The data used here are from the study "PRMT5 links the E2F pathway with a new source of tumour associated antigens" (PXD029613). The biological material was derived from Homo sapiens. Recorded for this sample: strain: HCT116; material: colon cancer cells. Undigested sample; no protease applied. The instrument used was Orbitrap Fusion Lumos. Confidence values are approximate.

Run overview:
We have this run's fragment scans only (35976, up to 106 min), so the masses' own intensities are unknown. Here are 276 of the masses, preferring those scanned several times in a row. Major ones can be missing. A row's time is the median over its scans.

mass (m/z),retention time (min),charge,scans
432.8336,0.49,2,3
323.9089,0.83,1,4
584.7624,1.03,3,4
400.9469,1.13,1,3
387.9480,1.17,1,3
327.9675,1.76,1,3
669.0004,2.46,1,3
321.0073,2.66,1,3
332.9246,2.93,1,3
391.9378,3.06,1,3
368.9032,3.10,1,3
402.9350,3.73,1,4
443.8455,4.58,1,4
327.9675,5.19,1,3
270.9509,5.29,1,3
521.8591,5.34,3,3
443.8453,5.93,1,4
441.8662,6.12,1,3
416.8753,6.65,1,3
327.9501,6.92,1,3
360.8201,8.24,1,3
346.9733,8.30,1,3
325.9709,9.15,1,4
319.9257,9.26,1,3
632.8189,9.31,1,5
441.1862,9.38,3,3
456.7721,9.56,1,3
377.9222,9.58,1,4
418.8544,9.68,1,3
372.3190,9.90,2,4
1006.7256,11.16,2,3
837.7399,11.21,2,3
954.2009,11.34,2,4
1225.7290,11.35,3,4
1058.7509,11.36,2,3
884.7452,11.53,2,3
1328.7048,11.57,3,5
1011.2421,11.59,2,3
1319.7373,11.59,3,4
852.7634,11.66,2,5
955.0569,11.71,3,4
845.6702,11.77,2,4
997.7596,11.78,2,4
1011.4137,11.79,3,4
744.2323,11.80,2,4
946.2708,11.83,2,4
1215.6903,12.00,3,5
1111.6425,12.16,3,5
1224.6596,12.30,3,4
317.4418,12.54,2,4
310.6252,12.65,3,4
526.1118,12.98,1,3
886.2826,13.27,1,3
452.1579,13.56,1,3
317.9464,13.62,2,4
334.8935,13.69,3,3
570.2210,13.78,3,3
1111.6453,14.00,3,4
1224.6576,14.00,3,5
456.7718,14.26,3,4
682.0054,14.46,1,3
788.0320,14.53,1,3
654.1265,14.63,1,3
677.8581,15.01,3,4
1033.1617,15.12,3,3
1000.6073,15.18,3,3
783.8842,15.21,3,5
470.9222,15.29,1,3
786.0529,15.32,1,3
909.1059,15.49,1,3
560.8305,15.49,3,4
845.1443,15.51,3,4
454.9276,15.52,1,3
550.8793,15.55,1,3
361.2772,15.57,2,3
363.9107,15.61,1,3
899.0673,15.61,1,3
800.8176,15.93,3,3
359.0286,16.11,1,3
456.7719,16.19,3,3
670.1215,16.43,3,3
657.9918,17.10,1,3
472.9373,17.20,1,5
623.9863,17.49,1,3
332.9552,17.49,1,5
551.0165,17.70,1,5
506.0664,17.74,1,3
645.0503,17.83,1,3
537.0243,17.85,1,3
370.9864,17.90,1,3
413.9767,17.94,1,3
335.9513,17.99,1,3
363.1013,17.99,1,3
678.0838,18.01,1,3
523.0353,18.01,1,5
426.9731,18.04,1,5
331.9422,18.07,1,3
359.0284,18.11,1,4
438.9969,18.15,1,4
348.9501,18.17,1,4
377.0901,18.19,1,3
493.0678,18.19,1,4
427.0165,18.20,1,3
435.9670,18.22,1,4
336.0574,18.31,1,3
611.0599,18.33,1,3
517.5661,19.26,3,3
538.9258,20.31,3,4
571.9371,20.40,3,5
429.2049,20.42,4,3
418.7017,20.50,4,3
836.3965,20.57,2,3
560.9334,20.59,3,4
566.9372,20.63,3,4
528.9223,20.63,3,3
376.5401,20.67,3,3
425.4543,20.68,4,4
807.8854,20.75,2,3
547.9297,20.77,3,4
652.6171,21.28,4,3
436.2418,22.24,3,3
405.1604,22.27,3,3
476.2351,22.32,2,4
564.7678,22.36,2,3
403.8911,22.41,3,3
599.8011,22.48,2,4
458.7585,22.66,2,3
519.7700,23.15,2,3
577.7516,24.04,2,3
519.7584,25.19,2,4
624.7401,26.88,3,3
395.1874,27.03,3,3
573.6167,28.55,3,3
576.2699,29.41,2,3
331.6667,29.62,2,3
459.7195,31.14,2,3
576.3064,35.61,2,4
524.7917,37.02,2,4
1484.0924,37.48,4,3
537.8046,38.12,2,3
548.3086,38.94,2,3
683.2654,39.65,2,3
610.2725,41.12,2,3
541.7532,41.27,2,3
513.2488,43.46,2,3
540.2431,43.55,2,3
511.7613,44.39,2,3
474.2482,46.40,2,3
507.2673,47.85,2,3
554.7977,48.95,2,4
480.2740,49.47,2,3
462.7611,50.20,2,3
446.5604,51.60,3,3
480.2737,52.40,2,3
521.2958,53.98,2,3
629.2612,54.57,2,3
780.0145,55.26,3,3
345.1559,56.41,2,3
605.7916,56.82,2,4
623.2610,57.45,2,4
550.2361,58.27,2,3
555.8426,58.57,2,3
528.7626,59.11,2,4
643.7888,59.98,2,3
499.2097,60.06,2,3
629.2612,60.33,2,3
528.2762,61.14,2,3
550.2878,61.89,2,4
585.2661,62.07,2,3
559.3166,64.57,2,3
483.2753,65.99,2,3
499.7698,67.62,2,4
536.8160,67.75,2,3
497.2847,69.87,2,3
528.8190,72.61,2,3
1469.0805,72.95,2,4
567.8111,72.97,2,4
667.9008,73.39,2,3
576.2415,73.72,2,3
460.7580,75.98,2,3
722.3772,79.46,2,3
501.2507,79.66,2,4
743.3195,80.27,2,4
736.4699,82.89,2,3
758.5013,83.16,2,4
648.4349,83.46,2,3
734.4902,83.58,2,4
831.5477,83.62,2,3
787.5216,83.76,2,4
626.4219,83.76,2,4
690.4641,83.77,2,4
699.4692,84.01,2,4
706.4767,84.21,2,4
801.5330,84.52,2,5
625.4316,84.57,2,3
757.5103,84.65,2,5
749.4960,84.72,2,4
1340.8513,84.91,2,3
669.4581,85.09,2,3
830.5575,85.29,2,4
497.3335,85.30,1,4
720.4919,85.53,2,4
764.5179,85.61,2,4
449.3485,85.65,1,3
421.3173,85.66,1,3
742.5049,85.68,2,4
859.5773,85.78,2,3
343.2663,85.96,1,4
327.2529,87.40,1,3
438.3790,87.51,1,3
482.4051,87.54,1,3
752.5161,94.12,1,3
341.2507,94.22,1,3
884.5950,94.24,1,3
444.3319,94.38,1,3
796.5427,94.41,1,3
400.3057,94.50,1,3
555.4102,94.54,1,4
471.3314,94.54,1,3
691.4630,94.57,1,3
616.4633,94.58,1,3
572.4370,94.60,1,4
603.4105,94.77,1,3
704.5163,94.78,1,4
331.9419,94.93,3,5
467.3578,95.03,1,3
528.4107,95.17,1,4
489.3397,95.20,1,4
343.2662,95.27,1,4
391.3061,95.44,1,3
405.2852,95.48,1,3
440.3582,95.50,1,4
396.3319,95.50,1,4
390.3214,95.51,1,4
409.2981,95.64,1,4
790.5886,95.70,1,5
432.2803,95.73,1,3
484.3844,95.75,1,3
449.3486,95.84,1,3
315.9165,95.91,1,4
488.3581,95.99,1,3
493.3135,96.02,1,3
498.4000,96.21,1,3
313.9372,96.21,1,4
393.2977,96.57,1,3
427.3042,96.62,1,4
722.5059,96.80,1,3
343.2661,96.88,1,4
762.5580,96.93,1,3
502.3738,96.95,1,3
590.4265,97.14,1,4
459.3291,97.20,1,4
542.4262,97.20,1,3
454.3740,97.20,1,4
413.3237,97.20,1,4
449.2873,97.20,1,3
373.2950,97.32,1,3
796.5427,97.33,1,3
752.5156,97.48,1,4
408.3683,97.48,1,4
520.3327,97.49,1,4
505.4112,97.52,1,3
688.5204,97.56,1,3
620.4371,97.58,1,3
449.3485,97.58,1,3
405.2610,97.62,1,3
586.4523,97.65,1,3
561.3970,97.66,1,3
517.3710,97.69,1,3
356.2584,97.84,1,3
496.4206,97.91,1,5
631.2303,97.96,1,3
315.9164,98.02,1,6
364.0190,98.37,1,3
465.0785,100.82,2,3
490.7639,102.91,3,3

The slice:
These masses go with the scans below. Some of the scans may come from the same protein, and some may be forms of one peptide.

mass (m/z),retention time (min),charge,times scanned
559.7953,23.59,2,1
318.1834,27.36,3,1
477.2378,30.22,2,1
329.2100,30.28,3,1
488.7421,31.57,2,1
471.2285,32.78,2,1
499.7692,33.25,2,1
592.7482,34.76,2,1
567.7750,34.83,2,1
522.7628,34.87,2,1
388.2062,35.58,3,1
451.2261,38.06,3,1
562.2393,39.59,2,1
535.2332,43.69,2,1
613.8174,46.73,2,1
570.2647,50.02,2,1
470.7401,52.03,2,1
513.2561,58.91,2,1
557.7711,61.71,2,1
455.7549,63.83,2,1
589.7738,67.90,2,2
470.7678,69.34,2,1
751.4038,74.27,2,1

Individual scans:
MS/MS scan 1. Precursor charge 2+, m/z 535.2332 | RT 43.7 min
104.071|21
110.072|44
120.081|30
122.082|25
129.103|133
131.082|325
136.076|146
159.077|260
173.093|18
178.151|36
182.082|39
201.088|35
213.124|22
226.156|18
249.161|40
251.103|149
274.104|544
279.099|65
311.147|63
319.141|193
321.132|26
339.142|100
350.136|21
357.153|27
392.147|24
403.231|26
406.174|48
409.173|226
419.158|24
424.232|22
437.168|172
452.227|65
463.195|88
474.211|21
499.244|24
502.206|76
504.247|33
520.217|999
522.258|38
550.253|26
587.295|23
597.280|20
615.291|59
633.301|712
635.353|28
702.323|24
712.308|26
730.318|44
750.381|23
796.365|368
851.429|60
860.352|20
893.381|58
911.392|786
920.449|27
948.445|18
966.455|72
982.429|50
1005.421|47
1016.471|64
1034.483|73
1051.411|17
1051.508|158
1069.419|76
Annotated peaks: 110.072 is imm. H; 131.082 is a(2); 136.076 is imm. Y; 159.077 is b(2); 182.082 is y(1); 251.103 is internal-DY-CO; 274.104 is b(3); 279.099 is internal-DY; 319.141 is y(2); 339.142 is internal-GGSH; 350.136 is internal-ADY; 406.174 is y(3); 409.173 is a(4); 419.158 is b(4)-H2O; 437.168 is b(4); 463.195 is y(4); 502.206 is y(5)-H2O; 520.217 is y(5); 522.258 is a(5); 550.253 is b(5); 615.291 is y(6)-H2O; 633.301 is y(6); 796.365 is y(7); 893.381 is y(8)-H2O; 911.392 is y(8); 982.429 is y(9)
Sequence: SADYIGGSHY
Chance of being right: 0.99
Protein: Nuclear transcription factor Y subunit beta (NFYB, P25208)

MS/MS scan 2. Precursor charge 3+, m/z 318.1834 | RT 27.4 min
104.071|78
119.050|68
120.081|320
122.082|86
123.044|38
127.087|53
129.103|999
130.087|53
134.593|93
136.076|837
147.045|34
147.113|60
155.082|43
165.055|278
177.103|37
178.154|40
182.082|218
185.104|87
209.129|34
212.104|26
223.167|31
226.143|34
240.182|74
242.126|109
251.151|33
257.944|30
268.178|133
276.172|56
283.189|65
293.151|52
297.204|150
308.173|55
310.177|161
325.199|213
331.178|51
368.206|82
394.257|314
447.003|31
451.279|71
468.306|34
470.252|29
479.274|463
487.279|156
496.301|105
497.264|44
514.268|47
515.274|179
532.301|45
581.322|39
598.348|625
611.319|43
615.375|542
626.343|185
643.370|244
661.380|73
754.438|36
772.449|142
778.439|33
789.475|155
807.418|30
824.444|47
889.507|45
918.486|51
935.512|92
Annotated peaks: 120.081 is imm. F; 134.593 is b(2)-NH3^2; 136.076 is imm. Y; 182.082 is y(1); 212.104 is internal-GPG; 268.178 is b(2)-NH3; 293.151 is y(2)-NH3; 310.177 is y(2); 325.199 is b(3)-NH3; 368.206 is internal-RGPG; 468.306 is a(5); 479.274 is b(5)-NH3; 496.301 is b(5); 514.268 is y(4); 611.319 is y(5); 615.375 is a(6); 626.343 is b(6)-NH3; 643.370 is b(6); 754.438 is b(7)-NH3; 807.418 is y(7)-NH3; 824.444 is y(7)
Sequence: KRGPGFKY
Chance of being right: 0.99
Protein: Lysine-specific demethylase 2B (KDM2B, Q8NHM5)

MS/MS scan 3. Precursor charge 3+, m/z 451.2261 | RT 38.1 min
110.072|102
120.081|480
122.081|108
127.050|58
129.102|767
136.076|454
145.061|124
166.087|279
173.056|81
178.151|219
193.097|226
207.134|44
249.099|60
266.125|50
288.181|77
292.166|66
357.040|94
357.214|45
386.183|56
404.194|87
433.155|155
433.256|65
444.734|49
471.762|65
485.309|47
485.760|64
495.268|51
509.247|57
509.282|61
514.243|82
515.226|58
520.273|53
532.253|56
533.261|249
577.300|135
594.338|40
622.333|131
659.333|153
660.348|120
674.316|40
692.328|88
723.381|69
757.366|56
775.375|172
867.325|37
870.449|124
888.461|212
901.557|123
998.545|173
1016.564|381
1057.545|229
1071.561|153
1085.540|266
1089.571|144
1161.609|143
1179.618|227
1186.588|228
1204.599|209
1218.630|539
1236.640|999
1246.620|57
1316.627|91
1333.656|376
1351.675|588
Annotated peaks: 110.072 is imm. H; 120.081 is imm. F; 136.076 is imm. Y; 145.061 is a(2); 166.087 is y(1); 173.056 is b(2); 266.125 is internal-QH; 292.166 is internal-YK; 357.214 is internal-KLD; 386.183 is y(3)-H2O; 404.194 is y(3); 444.734 is y(7)^2; 485.309 is internal-KLDK; 495.268 is internal-KQHT; 509.247 is internal-DKQH; 514.243 is y(4)-H2O; 515.226 is y(4)-NH3; 532.253 is y(4); 577.300 is b(5); 660.348 is y(5); 674.316 is b(6)-H2O; 692.328 is b(6); 757.366 is y(6)-H2O; 775.375 is y(6); 870.449 is y(7)-H2O; 888.461 is y(7); 998.545 is y(8)-H2O; 1016.564 is y(8); 1057.545 is a(9); 1085.540 is b(9); 1161.609 is y(9)-H2O; 1179.618 is y(9); 1186.588 is b(10); 1218.630 is y(10)-H2O; 1236.640 is y(10); 1351.675 is parent
Sequence: DGYKLDKQHTF
Chance of being right: 0.99
Protein: Eukaryotic translation initiation factor 3 subunit B (EIF3B, P55884)

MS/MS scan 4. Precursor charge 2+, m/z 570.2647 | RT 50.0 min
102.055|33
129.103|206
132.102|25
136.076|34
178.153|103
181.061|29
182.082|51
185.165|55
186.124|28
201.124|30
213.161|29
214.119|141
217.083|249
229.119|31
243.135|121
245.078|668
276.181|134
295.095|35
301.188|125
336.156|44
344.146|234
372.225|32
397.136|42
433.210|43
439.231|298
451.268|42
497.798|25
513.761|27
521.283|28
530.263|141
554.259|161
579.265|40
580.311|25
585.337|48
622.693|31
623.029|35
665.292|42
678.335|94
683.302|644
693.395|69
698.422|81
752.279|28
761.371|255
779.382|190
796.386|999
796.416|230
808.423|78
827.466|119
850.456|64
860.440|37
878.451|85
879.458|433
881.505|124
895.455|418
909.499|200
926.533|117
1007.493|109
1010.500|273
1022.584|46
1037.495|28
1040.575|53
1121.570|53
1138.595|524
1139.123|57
Annotated peaks: 102.055 is imm. E; 136.076 is imm. Y; 182.082 is y(1); 185.165 is internal-VI-CO; 201.124 is internal-EV-CO; 213.161 is internal-VI; 217.083 is a(2); 229.119 is internal-EV; 243.135 is internal-IE; 245.078 is b(2); 344.146 is b(3); 439.231 is y(3); 554.259 is y(4); 665.292 is y(5)-H2O; 683.302 is y(5); 796.386 is y(6); 895.455 is y(7)
Sequence: DEVIEDTRY
Chance of being right: 0.99
Protein: Myoferlin (MYOF, Q9NZM1)
Probably mixed in: KMADIEYRL/2 at m/z 569.80, with 132.102 is y(1); 451.268 is y(3); 580.311 is y(4); 693.395 is y(5); 808.423 is y(6); 879.458 is y(7); 1010.500 is y(8)

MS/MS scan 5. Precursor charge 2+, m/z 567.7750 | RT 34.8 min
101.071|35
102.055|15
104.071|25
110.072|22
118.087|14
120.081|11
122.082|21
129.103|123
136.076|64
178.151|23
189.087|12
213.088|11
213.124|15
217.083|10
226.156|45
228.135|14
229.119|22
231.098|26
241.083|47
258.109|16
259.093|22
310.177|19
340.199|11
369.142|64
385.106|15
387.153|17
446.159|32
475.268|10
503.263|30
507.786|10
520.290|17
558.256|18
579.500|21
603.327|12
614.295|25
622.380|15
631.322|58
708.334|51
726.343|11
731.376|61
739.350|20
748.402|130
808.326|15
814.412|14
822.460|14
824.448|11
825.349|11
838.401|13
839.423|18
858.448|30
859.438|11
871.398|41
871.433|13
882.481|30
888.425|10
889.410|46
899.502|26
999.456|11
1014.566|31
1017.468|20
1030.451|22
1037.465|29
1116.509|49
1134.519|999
Annotated peaks: 101.071 is imm. Q; 102.055 is a(1); 118.087 is y(1); 136.076 is imm. Y; 228.135 is y(2)-H2O; 229.119 is y(2)-NH3; 231.098 is a(2); 241.083 is b(2)-H2O; 259.093 is b(2); 340.199 is internal-PKN; 369.142 is b(3)-H2O; 387.153 is b(3); 503.263 is internal-PKNY; 631.322 is internal-PKNYQ; 708.334 is b(6)-H2O; 726.343 is b(6); 731.376 is y(6)-NH3; 748.402 is y(6); 859.438 is y(7)-NH3; 871.398 is b(7)-H2O; 889.410 is b(7); 999.456 is b(8)-H2O; 1017.468 is b(8)
Sequence: EEQPKNYQV
Chance of being right: 0.99
Protein: Protein farnesyltransferase/geranylgeranyltransferase type-1 subunit alpha (FNTA, P49354)

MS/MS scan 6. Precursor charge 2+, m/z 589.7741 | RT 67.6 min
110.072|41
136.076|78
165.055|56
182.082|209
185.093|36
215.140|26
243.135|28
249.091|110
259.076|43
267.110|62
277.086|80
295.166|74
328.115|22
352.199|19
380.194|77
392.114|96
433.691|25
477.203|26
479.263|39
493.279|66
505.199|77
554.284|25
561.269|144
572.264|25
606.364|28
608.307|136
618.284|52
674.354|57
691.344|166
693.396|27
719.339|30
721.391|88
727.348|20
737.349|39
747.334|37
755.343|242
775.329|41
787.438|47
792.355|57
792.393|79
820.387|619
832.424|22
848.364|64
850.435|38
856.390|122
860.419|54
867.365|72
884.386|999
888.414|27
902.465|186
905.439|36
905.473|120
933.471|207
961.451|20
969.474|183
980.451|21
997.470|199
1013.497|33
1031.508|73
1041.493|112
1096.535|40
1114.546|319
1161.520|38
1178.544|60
Annotated peaks: 110.072 is imm. H; 136.076 is imm. Y; 182.082 is y(1); 215.140 is internal-EI-CO; 243.135 is internal-EI; 249.091 is a(2); 259.076 is b(2)-H2O; 267.110 is internal-HE; 277.086 is b(2); 295.166 is y(2); 328.115 is b(3)-CH4SO; 380.194 is internal-IHE; 392.114 is b(3); 433.691 is b(7)-H2O^2; 477.203 is a(4); 479.263 is internal-DLIH; 493.279 is internal-LIHE; 505.199 is b(4); 554.284 is b(5)-CH4SO; 561.269 is y(4); 618.284 is b(5); 674.354 is y(5); 691.344 is b(6)-CH4SO; 727.348 is a(6); 755.343 is b(6); 787.438 is y(6); 820.387 is b(7)-CH4SO; 856.390 is a(7); 884.386 is b(7); 902.465 is y(7); 933.471 is b(8)-CH4SO; 969.474 is a(8); 997.470 is b(8); 1013.497 is y(8)-H2O; 1031.508 is y(8); 1178.544 is parent
Sequence: M(+15.99)EDLIHEIY
Chance of being right: 0.99
Protein: Large ribosomal subunit protein uL30 (RPL7, P18124)

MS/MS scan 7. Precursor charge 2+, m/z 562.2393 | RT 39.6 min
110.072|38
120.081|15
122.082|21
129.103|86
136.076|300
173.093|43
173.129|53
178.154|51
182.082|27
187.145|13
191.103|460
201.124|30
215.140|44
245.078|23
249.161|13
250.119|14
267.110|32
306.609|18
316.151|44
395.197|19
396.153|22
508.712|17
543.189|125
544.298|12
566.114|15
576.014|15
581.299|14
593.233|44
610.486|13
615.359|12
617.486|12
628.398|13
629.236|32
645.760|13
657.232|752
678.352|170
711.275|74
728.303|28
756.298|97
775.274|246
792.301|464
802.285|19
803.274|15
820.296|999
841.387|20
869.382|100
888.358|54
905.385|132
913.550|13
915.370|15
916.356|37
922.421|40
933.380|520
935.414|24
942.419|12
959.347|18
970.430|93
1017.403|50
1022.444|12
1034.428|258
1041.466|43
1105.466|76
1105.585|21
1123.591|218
Annotated peaks: 110.072 is imm. H; 136.076 is imm. Y; 173.093 is y(2)-H2O; 187.145 is internal-IT-CO; 191.103 is y(2); 215.140 is internal-IT; 267.110 is b(2); 396.153 is b(3); 508.712 is b(8)-H2O^2; 543.189 is b(4); 581.299 is y(5); 593.233 is b(5)-CH4SO; 629.236 is a(5); 657.232 is b(5); 756.298 is b(6)-CH4SO; 792.301 is a(6); 802.285 is b(6)-H2O; 803.274 is b(6)-NH3; 820.296 is b(6); 869.382 is b(7)-CH4SO; 905.385 is a(7); 915.370 is b(7)-H2O; 916.356 is b(7)-NH3; 922.421 is y(8)-CH4SO; 933.380 is b(7); 970.430 is b(8)-CH4SO; 1017.403 is b(8)-NH3; 1034.428 is b(8)
Sequence: HEEM(+15.99)NYITA
Chance of being right: 0.99
Protein: Protein farnesyltransferase/geranylgeranyltransferase type-1 subunit alpha (FNTA, P49354)

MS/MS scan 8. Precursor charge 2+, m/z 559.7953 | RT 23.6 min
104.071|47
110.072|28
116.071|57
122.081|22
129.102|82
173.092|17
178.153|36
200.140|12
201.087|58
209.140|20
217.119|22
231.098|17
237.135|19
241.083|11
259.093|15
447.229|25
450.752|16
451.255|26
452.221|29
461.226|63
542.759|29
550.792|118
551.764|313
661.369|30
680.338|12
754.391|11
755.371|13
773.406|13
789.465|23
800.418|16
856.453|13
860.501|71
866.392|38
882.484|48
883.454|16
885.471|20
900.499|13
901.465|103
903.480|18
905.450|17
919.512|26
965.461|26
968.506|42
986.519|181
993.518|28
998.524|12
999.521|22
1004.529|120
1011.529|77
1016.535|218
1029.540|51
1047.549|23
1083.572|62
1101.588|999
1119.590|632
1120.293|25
Annotated peaks: 201.087 is y(2)-H2O; 231.098 is a(2); 241.083 is b(2)-H2O; 259.093 is b(2); 450.752 is b(7)^2; 550.792 is parent-H2O^2; 661.369 is y(5); 754.391 is b(6)-H2O; 755.371 is b(6)-NH3; 789.465 is y(6); 860.501 is y(7); 882.484 is b(7)-H2O; 900.499 is b(7); 1011.529 is b(8)-H2O; 1029.540 is b(8)
Sequence: EEAKKWKEA
Chance of being right: 0.90
Protein: TBC1 domain family member 31 (TBC1D31, Q96DN5)

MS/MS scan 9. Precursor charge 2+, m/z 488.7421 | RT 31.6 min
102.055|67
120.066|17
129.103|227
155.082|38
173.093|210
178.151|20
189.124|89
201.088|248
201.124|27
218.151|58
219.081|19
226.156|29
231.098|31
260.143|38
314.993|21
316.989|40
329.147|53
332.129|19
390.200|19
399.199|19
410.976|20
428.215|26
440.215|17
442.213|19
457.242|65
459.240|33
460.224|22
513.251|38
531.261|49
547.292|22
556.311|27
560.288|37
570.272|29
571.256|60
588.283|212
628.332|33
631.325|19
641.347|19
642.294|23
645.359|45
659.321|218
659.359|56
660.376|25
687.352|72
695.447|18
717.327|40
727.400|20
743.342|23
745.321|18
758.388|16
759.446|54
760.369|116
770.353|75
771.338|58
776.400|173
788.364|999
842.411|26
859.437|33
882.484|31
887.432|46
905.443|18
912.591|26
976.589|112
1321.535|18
Annotated peaks: 102.055 is imm. E; 173.093 is a(2); 189.124 is y(2); 201.088 is b(2); 260.143 is internal-MK; 329.147 is internal-AQE; 332.129 is b(3); 428.215 is y(4)-H2O; 442.213 is b(4)-H2O; 457.242 is internal-KAQE; 459.240 is internal-MKAQ; 460.224 is b(4); 513.251 is b(5)-H2O; 531.261 is b(5); 628.332 is y(6)-NH3; 631.325 is a(6); 642.294 is b(6)-NH3; 645.359 is y(6); 659.321 is b(6); 758.388 is y(7)-H2O; 760.369 is a(7); 770.353 is b(7)-H2O; 771.338 is b(7)-NH3; 776.400 is y(7); 788.364 is b(7); 859.437 is a(8); 887.432 is b(8); 905.443 is y(8)
Sequence: AEMKAQEVA
Chance of being right: 0.99
Protein: pre-rRNA 2'-O-ribose RNA methyltransferase FTSJ3 (FTSJ3, Q8IY81)

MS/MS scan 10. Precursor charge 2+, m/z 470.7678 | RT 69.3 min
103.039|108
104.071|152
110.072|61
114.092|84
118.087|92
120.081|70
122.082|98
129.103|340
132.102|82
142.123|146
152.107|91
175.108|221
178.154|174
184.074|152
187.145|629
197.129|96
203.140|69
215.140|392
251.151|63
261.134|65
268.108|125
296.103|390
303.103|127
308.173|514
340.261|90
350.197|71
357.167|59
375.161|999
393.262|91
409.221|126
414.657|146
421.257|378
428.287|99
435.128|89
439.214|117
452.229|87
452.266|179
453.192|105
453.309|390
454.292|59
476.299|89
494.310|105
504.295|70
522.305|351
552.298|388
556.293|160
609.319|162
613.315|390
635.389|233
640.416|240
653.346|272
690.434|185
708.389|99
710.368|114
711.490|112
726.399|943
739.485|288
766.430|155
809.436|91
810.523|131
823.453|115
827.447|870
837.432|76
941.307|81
Annotated peaks: 110.072 is imm. H; 118.087 is y(1); 175.108 is y(2); 187.145 is a(2); 197.129 is b(2)-H2O; 215.140 is b(2); 308.173 is internal-LGH; 409.221 is internal-TLGH; 421.257 is internal-LGHL; 439.214 is internal-GHLM; 494.310 is a(5); 504.295 is b(5)-H2O; 522.305 is b(5); 556.293 is y(5); 613.315 is y(6); 635.389 is b(6); 726.399 is y(7); 766.430 is b(7); 809.436 is y(8)-H2O; 823.453 is b(8); 827.447 is y(8)
Sequence: LTLGHLMGV
Chance of being right: 0.99
Protein: Phenylalanine--tRNA ligase alpha subunit (FARSA, Q9Y285)

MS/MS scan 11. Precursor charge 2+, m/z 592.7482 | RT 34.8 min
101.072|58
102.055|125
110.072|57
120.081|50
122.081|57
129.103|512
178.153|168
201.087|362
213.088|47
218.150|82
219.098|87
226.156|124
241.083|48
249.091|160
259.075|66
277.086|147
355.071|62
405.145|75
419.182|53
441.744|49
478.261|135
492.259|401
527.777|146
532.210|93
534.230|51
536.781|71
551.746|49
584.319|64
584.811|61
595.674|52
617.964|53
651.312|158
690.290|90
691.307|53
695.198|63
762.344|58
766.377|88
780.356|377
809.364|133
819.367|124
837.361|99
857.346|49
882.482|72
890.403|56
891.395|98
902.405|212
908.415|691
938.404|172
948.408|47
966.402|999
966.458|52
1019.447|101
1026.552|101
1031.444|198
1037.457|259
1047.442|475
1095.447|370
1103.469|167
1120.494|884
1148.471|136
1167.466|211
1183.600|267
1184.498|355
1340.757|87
Annotated peaks: 101.072 is imm. Q; 102.055 is imm. E; 120.081 is imm. F; 201.087 is y(2)-H2O; 213.088 is b(2)-CH4SO; 219.098 is y(2); 249.091 is a(2); 259.075 is b(2)-H2O; 277.086 is b(2); 405.145 is b(3); 419.182 is b(6)^2; 651.312 is y(5); 690.290 is b(5); 762.344 is y(6)-H2O; 780.356 is y(6); 809.364 is a(6); 837.361 is b(6); 890.403 is y(7)-H2O; 891.395 is y(7)-NH3; 902.405 is b(7)-CH4SO; 908.415 is y(7); 938.404 is a(7); 966.402 is b(7); 1019.447 is y(8)-H2O; 1031.444 is b(8)-CH4SO; 1037.457 is y(8); 1095.447 is b(8); 1184.498 is parent
Sequence: M(+15.99)EQERFEEA
Chance of being right: 0.99
Protein: Clusterin-associated protein 1 (CLUAP1, Q96AJ1)

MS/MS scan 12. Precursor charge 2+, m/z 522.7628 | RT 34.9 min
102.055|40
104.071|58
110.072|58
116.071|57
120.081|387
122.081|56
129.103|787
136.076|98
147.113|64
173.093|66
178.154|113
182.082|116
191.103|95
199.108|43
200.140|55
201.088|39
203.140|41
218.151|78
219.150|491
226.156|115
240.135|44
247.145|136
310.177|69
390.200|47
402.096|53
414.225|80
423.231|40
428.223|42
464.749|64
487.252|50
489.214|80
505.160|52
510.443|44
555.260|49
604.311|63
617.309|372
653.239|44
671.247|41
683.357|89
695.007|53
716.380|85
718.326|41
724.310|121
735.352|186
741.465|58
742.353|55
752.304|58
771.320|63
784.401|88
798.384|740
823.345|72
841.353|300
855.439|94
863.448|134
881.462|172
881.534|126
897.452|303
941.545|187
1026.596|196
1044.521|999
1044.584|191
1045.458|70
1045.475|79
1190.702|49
Annotated peaks: 120.081 is imm. F; 136.076 is imm. Y; 182.082 is y(1); 219.150 is a(2); 247.145 is b(2); 310.177 is y(2); 489.214 is internal-DKNM; 555.260 is y(4); 604.311 is b(5); 683.357 is y(5); 718.326 is b(6)-NH3; 735.352 is b(6); 798.384 is y(6); 863.448 is b(7); 897.452 is y(7); 1044.521 is parent
Sequence: FVDKNMKY
Chance of being right: 0.99
Protein: Baculoviral IAP repeat-containing protein 2 (BIRC2, Q13490)

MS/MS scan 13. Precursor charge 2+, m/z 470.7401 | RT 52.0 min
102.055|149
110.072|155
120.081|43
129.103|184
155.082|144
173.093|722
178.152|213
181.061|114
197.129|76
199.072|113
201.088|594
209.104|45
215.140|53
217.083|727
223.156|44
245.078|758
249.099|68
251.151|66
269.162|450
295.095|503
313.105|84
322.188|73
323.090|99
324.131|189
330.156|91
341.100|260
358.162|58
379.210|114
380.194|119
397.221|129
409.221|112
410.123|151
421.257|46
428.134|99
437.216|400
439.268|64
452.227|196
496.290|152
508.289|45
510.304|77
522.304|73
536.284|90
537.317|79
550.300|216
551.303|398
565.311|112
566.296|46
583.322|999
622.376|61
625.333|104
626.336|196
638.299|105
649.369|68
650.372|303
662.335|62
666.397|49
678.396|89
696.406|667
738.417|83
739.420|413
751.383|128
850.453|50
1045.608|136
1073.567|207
Annotated peaks: 102.055 is imm. E; 110.072 is imm. H; 217.083 is a(2); 245.078 is b(2); 251.151 is y(2)-H2O; 269.162 is y(2); 358.162 is b(3); 379.210 is y(3)-H2O; 380.194 is y(3)-NH3; 397.221 is y(3); 452.227 is internal-SVQH; 496.290 is y(4); 565.311 is y(5)-H2O; 566.296 is y(5)-NH3; 583.322 is y(5); 678.396 is y(6)-H2O; 696.406 is y(6)
Sequence: DEISVQHI
Chance of being right: 0.95
Protein: Tetratricopeptide repeat protein 19, mitochondrial (TTC19, Q6DKK2)
Probably mixed in: AEIDAHLVA/2 at m/z 469.75, with 201.088 is b(2); 439.268 is y(4); 510.304 is y(5); 625.333 is y(6); 738.417 is y(7)

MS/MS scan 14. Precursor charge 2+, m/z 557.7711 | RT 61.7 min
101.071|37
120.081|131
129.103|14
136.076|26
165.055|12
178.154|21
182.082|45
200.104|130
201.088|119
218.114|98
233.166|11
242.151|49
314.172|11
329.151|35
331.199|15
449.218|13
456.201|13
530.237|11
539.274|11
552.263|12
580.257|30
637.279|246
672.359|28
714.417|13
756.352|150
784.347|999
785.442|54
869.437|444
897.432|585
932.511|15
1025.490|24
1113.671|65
Annotated peaks: 101.071 is imm. Q; 120.081 is imm. F; 136.076 is imm. Y; 200.104 is y(2)-H2O; 201.088 is y(2)-NH3; 218.114 is y(2); 242.151 is internal-IQ; 314.172 is y(3)-NH3; 331.199 is y(3); 449.218 is b(3); 552.263 is a(4); 580.257 is b(4); 637.279 is b(5); 756.352 is a(6); 784.347 is b(6); 869.437 is a(7); 897.432 is b(7); 1025.490 is b(8)
Sequence: REYMGFIQA
Chance of being right: 0.99
Protein: A-kinase anchor protein 17A (AKAP17A, Q02040)

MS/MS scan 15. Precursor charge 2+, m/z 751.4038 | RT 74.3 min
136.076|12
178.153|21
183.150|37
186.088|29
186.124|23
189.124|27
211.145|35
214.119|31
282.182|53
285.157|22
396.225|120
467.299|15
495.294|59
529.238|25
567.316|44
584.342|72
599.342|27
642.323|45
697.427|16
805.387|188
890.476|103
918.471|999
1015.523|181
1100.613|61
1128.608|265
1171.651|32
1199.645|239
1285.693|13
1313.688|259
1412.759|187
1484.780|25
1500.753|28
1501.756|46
Annotated peaks: 136.076 is imm. Y; 183.150 is internal-LP-CO; 186.088 is internal-AN; 186.124 is internal-NV-CO; 189.124 is y(2); 211.145 is internal-LP; 214.119 is internal-NV; 282.182 is internal-PIA; 285.157 is y(3)-H2O; 396.225 is internal-PIAN; 495.294 is internal-PIANV; 529.238 is b(4); 567.316 is y(6)-NH3; 584.342 is y(6); 642.323 is b(5); 697.427 is y(7); 805.387 is b(6); 890.476 is a(7); 918.471 is b(7); 1015.523 is b(8); 1100.613 is a(9); 1128.608 is b(9); 1171.651 is a(10); 1199.645 is b(10); 1285.693 is a(11); 1313.688 is b(11); 1412.759 is b(12)
Sequence: REQDIYLPIANVA
Chance of being right: 0.99
Protein: Nuclear transcription factor Y subunit beta (NFYB, P25208)

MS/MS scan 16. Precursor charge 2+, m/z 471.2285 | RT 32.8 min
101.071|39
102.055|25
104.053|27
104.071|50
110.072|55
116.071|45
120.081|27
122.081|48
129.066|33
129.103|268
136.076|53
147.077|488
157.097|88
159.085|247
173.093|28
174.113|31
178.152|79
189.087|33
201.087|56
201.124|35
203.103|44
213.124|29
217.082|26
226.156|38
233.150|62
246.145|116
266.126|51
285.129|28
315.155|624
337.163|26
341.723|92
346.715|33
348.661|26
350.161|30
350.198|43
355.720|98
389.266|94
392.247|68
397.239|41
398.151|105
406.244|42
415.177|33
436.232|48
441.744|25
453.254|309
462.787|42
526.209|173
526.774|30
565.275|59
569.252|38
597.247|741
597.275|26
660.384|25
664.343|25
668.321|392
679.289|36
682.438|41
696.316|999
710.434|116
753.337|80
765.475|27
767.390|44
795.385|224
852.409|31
Annotated peaks: 101.071 is imm. Q; 102.055 is imm. E; 104.053 is imm. M; 110.072 is imm. H; 129.066 is y(2)-H2O; 129.103 is internal-VG-CO; 147.077 is y(2); 157.097 is internal-VG; 246.145 is y(3); 266.126 is internal-HQ; 337.163 is internal-HQA; 348.661 is b(6)^2; 398.151 is b(3); 436.232 is internal-HQAV; 526.209 is b(4); 569.252 is a(5); 597.247 is b(5); 664.343 is y(7)-NH3; 668.321 is a(6); 679.289 is b(6)-NH3; 696.316 is b(6); 767.390 is a(7); 795.385 is b(7); 852.409 is b(8)
Sequence: MEHQAVVGA
Chance of being right: 0.99
Protein: Phenylalanine--tRNA ligase alpha subunit (FARSA, Q9Y285)

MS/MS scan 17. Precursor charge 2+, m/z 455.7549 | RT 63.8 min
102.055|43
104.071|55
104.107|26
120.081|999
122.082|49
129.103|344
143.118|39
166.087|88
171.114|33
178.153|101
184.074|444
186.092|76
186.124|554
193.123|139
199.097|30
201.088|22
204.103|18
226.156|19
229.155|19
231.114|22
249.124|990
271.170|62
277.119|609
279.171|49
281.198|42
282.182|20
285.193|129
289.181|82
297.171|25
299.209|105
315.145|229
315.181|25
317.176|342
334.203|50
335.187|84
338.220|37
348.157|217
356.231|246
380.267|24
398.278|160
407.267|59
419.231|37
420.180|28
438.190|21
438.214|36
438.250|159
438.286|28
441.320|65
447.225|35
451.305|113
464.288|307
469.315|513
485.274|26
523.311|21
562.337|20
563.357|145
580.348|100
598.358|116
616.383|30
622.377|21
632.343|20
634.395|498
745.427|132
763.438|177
Annotated peaks: 102.055 is imm. E; 120.081 is imm. F; 143.118 is internal-AV-CO; 166.087 is y(1); 171.114 is internal-AV; 186.124 is internal-GK; 201.088 is internal-EA; 249.124 is a(2); 277.119 is b(2); 279.171 is y(2); 282.182 is y(5)^2; 285.193 is internal-VGK; 299.209 is internal-GKI; 348.157 is b(3); 356.231 is internal-AVGK; 398.278 is internal-VGKI; 407.267 is y(3); 419.231 is a(4); 447.225 is b(4); 464.288 is y(4); 563.357 is y(5); 632.343 is b(6); 634.395 is y(6); 745.427 is b(7); 763.438 is y(7)
Sequence: FEAVGKIF
Chance of being right: 0.99
Protein: Caveolin-1 (CAV1, Q03135)

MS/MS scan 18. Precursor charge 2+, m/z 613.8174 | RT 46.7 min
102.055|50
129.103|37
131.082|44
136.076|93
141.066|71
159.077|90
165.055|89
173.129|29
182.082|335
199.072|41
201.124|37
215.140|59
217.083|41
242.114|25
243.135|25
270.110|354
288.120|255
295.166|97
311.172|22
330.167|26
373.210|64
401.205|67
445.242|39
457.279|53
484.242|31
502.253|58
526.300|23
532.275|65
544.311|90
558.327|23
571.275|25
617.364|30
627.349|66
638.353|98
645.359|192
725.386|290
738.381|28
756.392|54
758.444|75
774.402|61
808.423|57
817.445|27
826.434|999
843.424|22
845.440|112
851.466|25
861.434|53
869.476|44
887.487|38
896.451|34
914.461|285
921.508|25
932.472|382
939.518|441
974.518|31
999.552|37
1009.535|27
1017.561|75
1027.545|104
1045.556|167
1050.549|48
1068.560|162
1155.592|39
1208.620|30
Annotated peaks: 102.055 is imm. E; 131.082 is a(2); 136.076 is imm. Y; 141.066 is b(2)-H2O; 159.077 is b(2); 173.129 is internal-SL-CO; 182.082 is y(1); 199.072 is internal-SE-H2O; 201.124 is internal-SL; 215.140 is internal-IT; 217.083 is internal-SE; 243.135 is internal-EI; 270.110 is b(3)-H2O; 288.120 is b(3); 295.166 is y(2); 330.167 is internal-SEI; 373.210 is a(4); 401.205 is b(4); 484.242 is b(5)-H2O; 502.253 is b(5); 571.275 is b(6)-H2O; 638.353 is y(6); 725.386 is y(7); 756.392 is b(8)-H2O; 774.402 is b(8); 808.423 is y(8)-H2O; 817.445 is a(9); 826.434 is y(8); 845.440 is b(9); 914.461 is b(10)-H2O; 921.508 is y(9)-H2O; 932.472 is b(10); 939.518 is y(9); 1017.561 is a(11); 1027.545 is b(11)-H2O; 1045.556 is b(11); 1050.549 is y(10)-H2O; 1068.560 is y(10); 1155.592 is y(11)
Sequence: ASEITSKGASLY
Chance of being right: 0.99
Protein: Clusterin-associated protein 1 (CLUAP1, Q96AJ1)

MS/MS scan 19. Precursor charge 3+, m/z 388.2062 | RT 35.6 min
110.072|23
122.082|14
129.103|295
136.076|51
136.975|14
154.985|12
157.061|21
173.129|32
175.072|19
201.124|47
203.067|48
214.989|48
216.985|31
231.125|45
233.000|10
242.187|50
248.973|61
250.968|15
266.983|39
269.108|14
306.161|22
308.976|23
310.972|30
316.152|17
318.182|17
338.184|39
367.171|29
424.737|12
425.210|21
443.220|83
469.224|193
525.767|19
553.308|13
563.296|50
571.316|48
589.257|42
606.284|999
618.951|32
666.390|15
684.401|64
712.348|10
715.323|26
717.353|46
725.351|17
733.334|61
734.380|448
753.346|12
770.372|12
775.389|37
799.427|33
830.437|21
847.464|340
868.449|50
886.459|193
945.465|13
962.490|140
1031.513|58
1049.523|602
Annotated peaks: 110.072 is imm. H; 136.076 is imm. Y; 173.129 is a(2); 175.072 is internal-SD-CO; 201.124 is b(2); 203.067 is internal-SD; 242.187 is internal-LK; 269.108 is internal-HM; 316.152 is b(3); 338.184 is y(2); 425.210 is internal-HMR; 469.224 is y(3); 553.308 is internal-KHMR; 589.257 is y(4)-NH3; 606.284 is y(4); 717.353 is y(5)-NH3; 734.380 is y(5); 830.437 is y(6)-NH3; 847.464 is y(6); 945.465 is y(7)-NH3; 962.490 is y(7); 1031.513 is y(8)-H2O; 1049.523 is y(8)
Sequence: LSDLKHMRY
Chance of being right: 0.99
Protein: HAUS augmin-like complex subunit 6 (HAUS6, Q7Z4H7)

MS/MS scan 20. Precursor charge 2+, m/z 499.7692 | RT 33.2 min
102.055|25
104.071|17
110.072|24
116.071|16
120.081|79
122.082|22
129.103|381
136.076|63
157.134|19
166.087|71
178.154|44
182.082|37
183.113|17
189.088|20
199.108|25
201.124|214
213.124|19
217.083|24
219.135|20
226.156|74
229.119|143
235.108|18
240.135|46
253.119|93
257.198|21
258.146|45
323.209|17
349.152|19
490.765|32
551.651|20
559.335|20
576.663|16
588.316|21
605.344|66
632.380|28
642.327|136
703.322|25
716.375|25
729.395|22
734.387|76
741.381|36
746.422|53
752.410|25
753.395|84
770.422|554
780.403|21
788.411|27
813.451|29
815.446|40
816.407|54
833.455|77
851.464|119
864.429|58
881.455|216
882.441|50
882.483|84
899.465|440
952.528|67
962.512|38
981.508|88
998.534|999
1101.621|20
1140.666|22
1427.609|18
Annotated peaks: 102.055 is imm. E; 120.081 is imm. F; 166.087 is y(1); 201.124 is a(2); 229.119 is b(2); 235.108 is y(2)-H2O; 240.135 is internal-EK-H2O; 253.119 is y(2); 257.198 is internal-KK; 258.146 is internal-EK; 349.152 is y(3)-H2O; 490.765 is parent-H2O^2; 632.380 is b(5); 642.327 is y(5); 729.395 is b(6)-NH3; 746.422 is b(6); 752.410 is y(6)-H2O; 753.395 is y(6)-NH3; 770.422 is y(6); 815.446 is b(7)-H2O; 833.455 is b(7); 881.455 is y(7)-H2O; 882.441 is y(7)-NH3; 899.465 is y(7); 998.534 is parent
Sequence: VEKKFNSF
Chance of being right: 0.99
Protein: Myoferlin (MYOF, Q9NZM1)

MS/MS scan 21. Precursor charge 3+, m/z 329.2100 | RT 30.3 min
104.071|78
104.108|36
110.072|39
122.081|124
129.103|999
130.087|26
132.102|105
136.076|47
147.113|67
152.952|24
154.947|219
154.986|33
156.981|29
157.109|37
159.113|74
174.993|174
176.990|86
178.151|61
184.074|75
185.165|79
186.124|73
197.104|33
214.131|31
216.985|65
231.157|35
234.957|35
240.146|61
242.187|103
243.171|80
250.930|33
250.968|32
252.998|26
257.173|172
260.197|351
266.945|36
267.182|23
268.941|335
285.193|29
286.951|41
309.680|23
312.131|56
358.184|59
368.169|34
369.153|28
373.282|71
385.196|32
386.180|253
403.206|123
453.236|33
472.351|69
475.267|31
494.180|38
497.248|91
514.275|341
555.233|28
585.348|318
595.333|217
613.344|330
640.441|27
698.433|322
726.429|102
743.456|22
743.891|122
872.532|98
Annotated peaks: 132.102 is y(1); 197.104 is b(2)-NH3; 214.131 is b(2); 242.187 is y(2)-H2O; 243.171 is y(2)-NH3; 260.197 is y(2); 285.193 is internal-GKV; 312.131 is b(3)-NH3; 358.184 is a(4); 368.169 is b(4)-H2O; 369.153 is b(4)-NH3; 373.282 is y(3); 386.180 is b(4); 472.351 is y(4); 497.248 is b(5)-NH3; 514.275 is b(5); 585.348 is a(6); 595.333 is b(6)-H2O; 613.344 is b(6); 640.441 is y(6)-NH3; 698.433 is a(7); 726.429 is b(7)
Sequence: RGDGKVIKL
Chance of being right: 0.99
Protein: Protein CMSS1 (CMSS1, Q9BQ75)

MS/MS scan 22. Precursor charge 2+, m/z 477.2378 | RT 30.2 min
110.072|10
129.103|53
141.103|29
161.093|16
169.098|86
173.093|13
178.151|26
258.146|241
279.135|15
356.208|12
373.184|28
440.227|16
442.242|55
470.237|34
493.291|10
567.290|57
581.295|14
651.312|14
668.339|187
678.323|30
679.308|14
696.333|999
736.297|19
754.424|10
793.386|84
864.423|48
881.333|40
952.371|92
Annotated peaks: 141.103 is internal-PA-CO; 161.093 is y(2); 169.098 is internal-PA; 258.146 is y(3); 373.184 is b(3); 442.242 is a(4); 470.237 is b(4); 567.290 is b(5); 581.295 is y(6); 668.339 is a(6); 678.323 is b(6)-H2O; 679.308 is b(6)-NH3; 696.333 is b(6); 793.386 is b(7); 864.423 is b(8)
Sequence: DRTPPEPAA
Chance of being right: 0.95
Protein: Tripartite motif-containing protein 67 (TRIM67, Q6ZTA4)

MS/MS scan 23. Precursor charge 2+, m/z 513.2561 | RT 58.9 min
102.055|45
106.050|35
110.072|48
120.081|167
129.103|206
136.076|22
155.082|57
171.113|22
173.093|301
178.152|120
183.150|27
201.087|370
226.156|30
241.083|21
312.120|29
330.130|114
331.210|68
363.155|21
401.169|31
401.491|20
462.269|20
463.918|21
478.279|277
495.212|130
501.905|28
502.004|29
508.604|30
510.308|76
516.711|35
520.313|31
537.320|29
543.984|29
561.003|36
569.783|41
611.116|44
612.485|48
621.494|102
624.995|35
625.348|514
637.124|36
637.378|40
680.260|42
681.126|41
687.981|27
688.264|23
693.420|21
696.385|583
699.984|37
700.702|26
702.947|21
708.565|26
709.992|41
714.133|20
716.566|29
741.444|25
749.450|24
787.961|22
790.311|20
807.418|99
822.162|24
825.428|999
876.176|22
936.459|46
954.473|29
Annotated peaks: 102.055 is imm. E; 120.081 is imm. F; 173.093 is a(2); 201.087 is b(2); 312.120 is b(3)-H2O; 330.130 is b(3); 331.210 is y(3); 401.169 is b(4); 478.279 is y(4); 625.348 is y(5); 696.385 is y(6); 807.418 is y(7)-H2O; 825.428 is y(7); 936.459 is y(8)-H2O; 954.473 is y(8)
Sequence: AEEAFFRGV
Chance of being right: 0.99
Protein: Furin (FURIN, P09958)

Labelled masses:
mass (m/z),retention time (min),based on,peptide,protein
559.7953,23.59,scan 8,EEAKKWKEA,TBC1D31
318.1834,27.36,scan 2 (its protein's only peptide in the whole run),KRGPGFKY,KDM2B (rests on one peptide)
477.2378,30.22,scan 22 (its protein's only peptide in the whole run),DRTPPEPAA,TRIM67 (rests on one peptide)
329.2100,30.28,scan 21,RGDGKVIKL,CMSS1
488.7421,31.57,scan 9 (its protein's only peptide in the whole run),AEMKAQEVA,FTSJ3 (rests on one peptide)
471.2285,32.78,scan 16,MEHQAVVGA,FARSA
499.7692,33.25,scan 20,VEKKFNSF,MYOF
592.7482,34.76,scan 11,M(+15.99)EQERFEEA,CLUAP1
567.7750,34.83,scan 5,EEQPKNYQV,FNTA
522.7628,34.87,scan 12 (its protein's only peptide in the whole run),FVDKNMKY,BIRC2 (rests on one peptide)
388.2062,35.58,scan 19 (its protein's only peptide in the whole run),LSDLKHMRY,HAUS6 (rests on one peptide)
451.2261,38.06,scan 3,DGYKLDKQHTF,EIF3B
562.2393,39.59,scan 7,HEEM(+15.99)NYITA,FNTA
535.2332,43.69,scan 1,SADYIGGSHY,NFYB
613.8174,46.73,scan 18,ASEITSKGASLY,CLUAP1
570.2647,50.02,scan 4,DEVIEDTRY,MYOF
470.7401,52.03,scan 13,DEISVQHI,TTC19
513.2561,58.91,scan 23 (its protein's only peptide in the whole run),AEEAFFRGV,FURIN (rests on one peptide)
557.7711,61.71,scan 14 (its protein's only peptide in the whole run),REYMGFIQA,AKAP17A (rests on one peptide)
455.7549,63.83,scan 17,FEAVGKIF,CAV1
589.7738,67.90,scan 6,M(+15.99)EDLIHEIY,RPL7
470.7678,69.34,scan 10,LTLGHLMGV,FARSA
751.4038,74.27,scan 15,REQDIYLPIANVA,NFYB

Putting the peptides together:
- Scans 1 and 15: 2 peptides of Nuclear transcription factor Y subunit beta (NFYB, P25208). These scans cover residues 18-27 and 53-65 of its 207 residues.
- Scans 4 and 20: 2 peptides of Myoferlin (MYOF, Q9NZM1). These scans cover residues 696-704 and 845-852 of its 2061 residues.
- Scans 5 and 7: 2 peptides of Protein farnesyltransferase/geranylgeranyltransferase type-1 subunit alpha (FNTA, P49354). These scans cover residues 149-157 and 160-168 of its 379 residues.
- Scans 10 and 16: 2 peptides of Phenylalanine--tRNA ligase alpha subunit (FARSA, Q9Y285). These scans cover residues 32-40 and 382-390 of its 508 residues.
- Scans 11 and 18: 2 peptides of Clusterin-associated protein 1 (CLUAP1, Q96AJ1). These scans cover residues 144-155 and 279-287 of its 413 residues.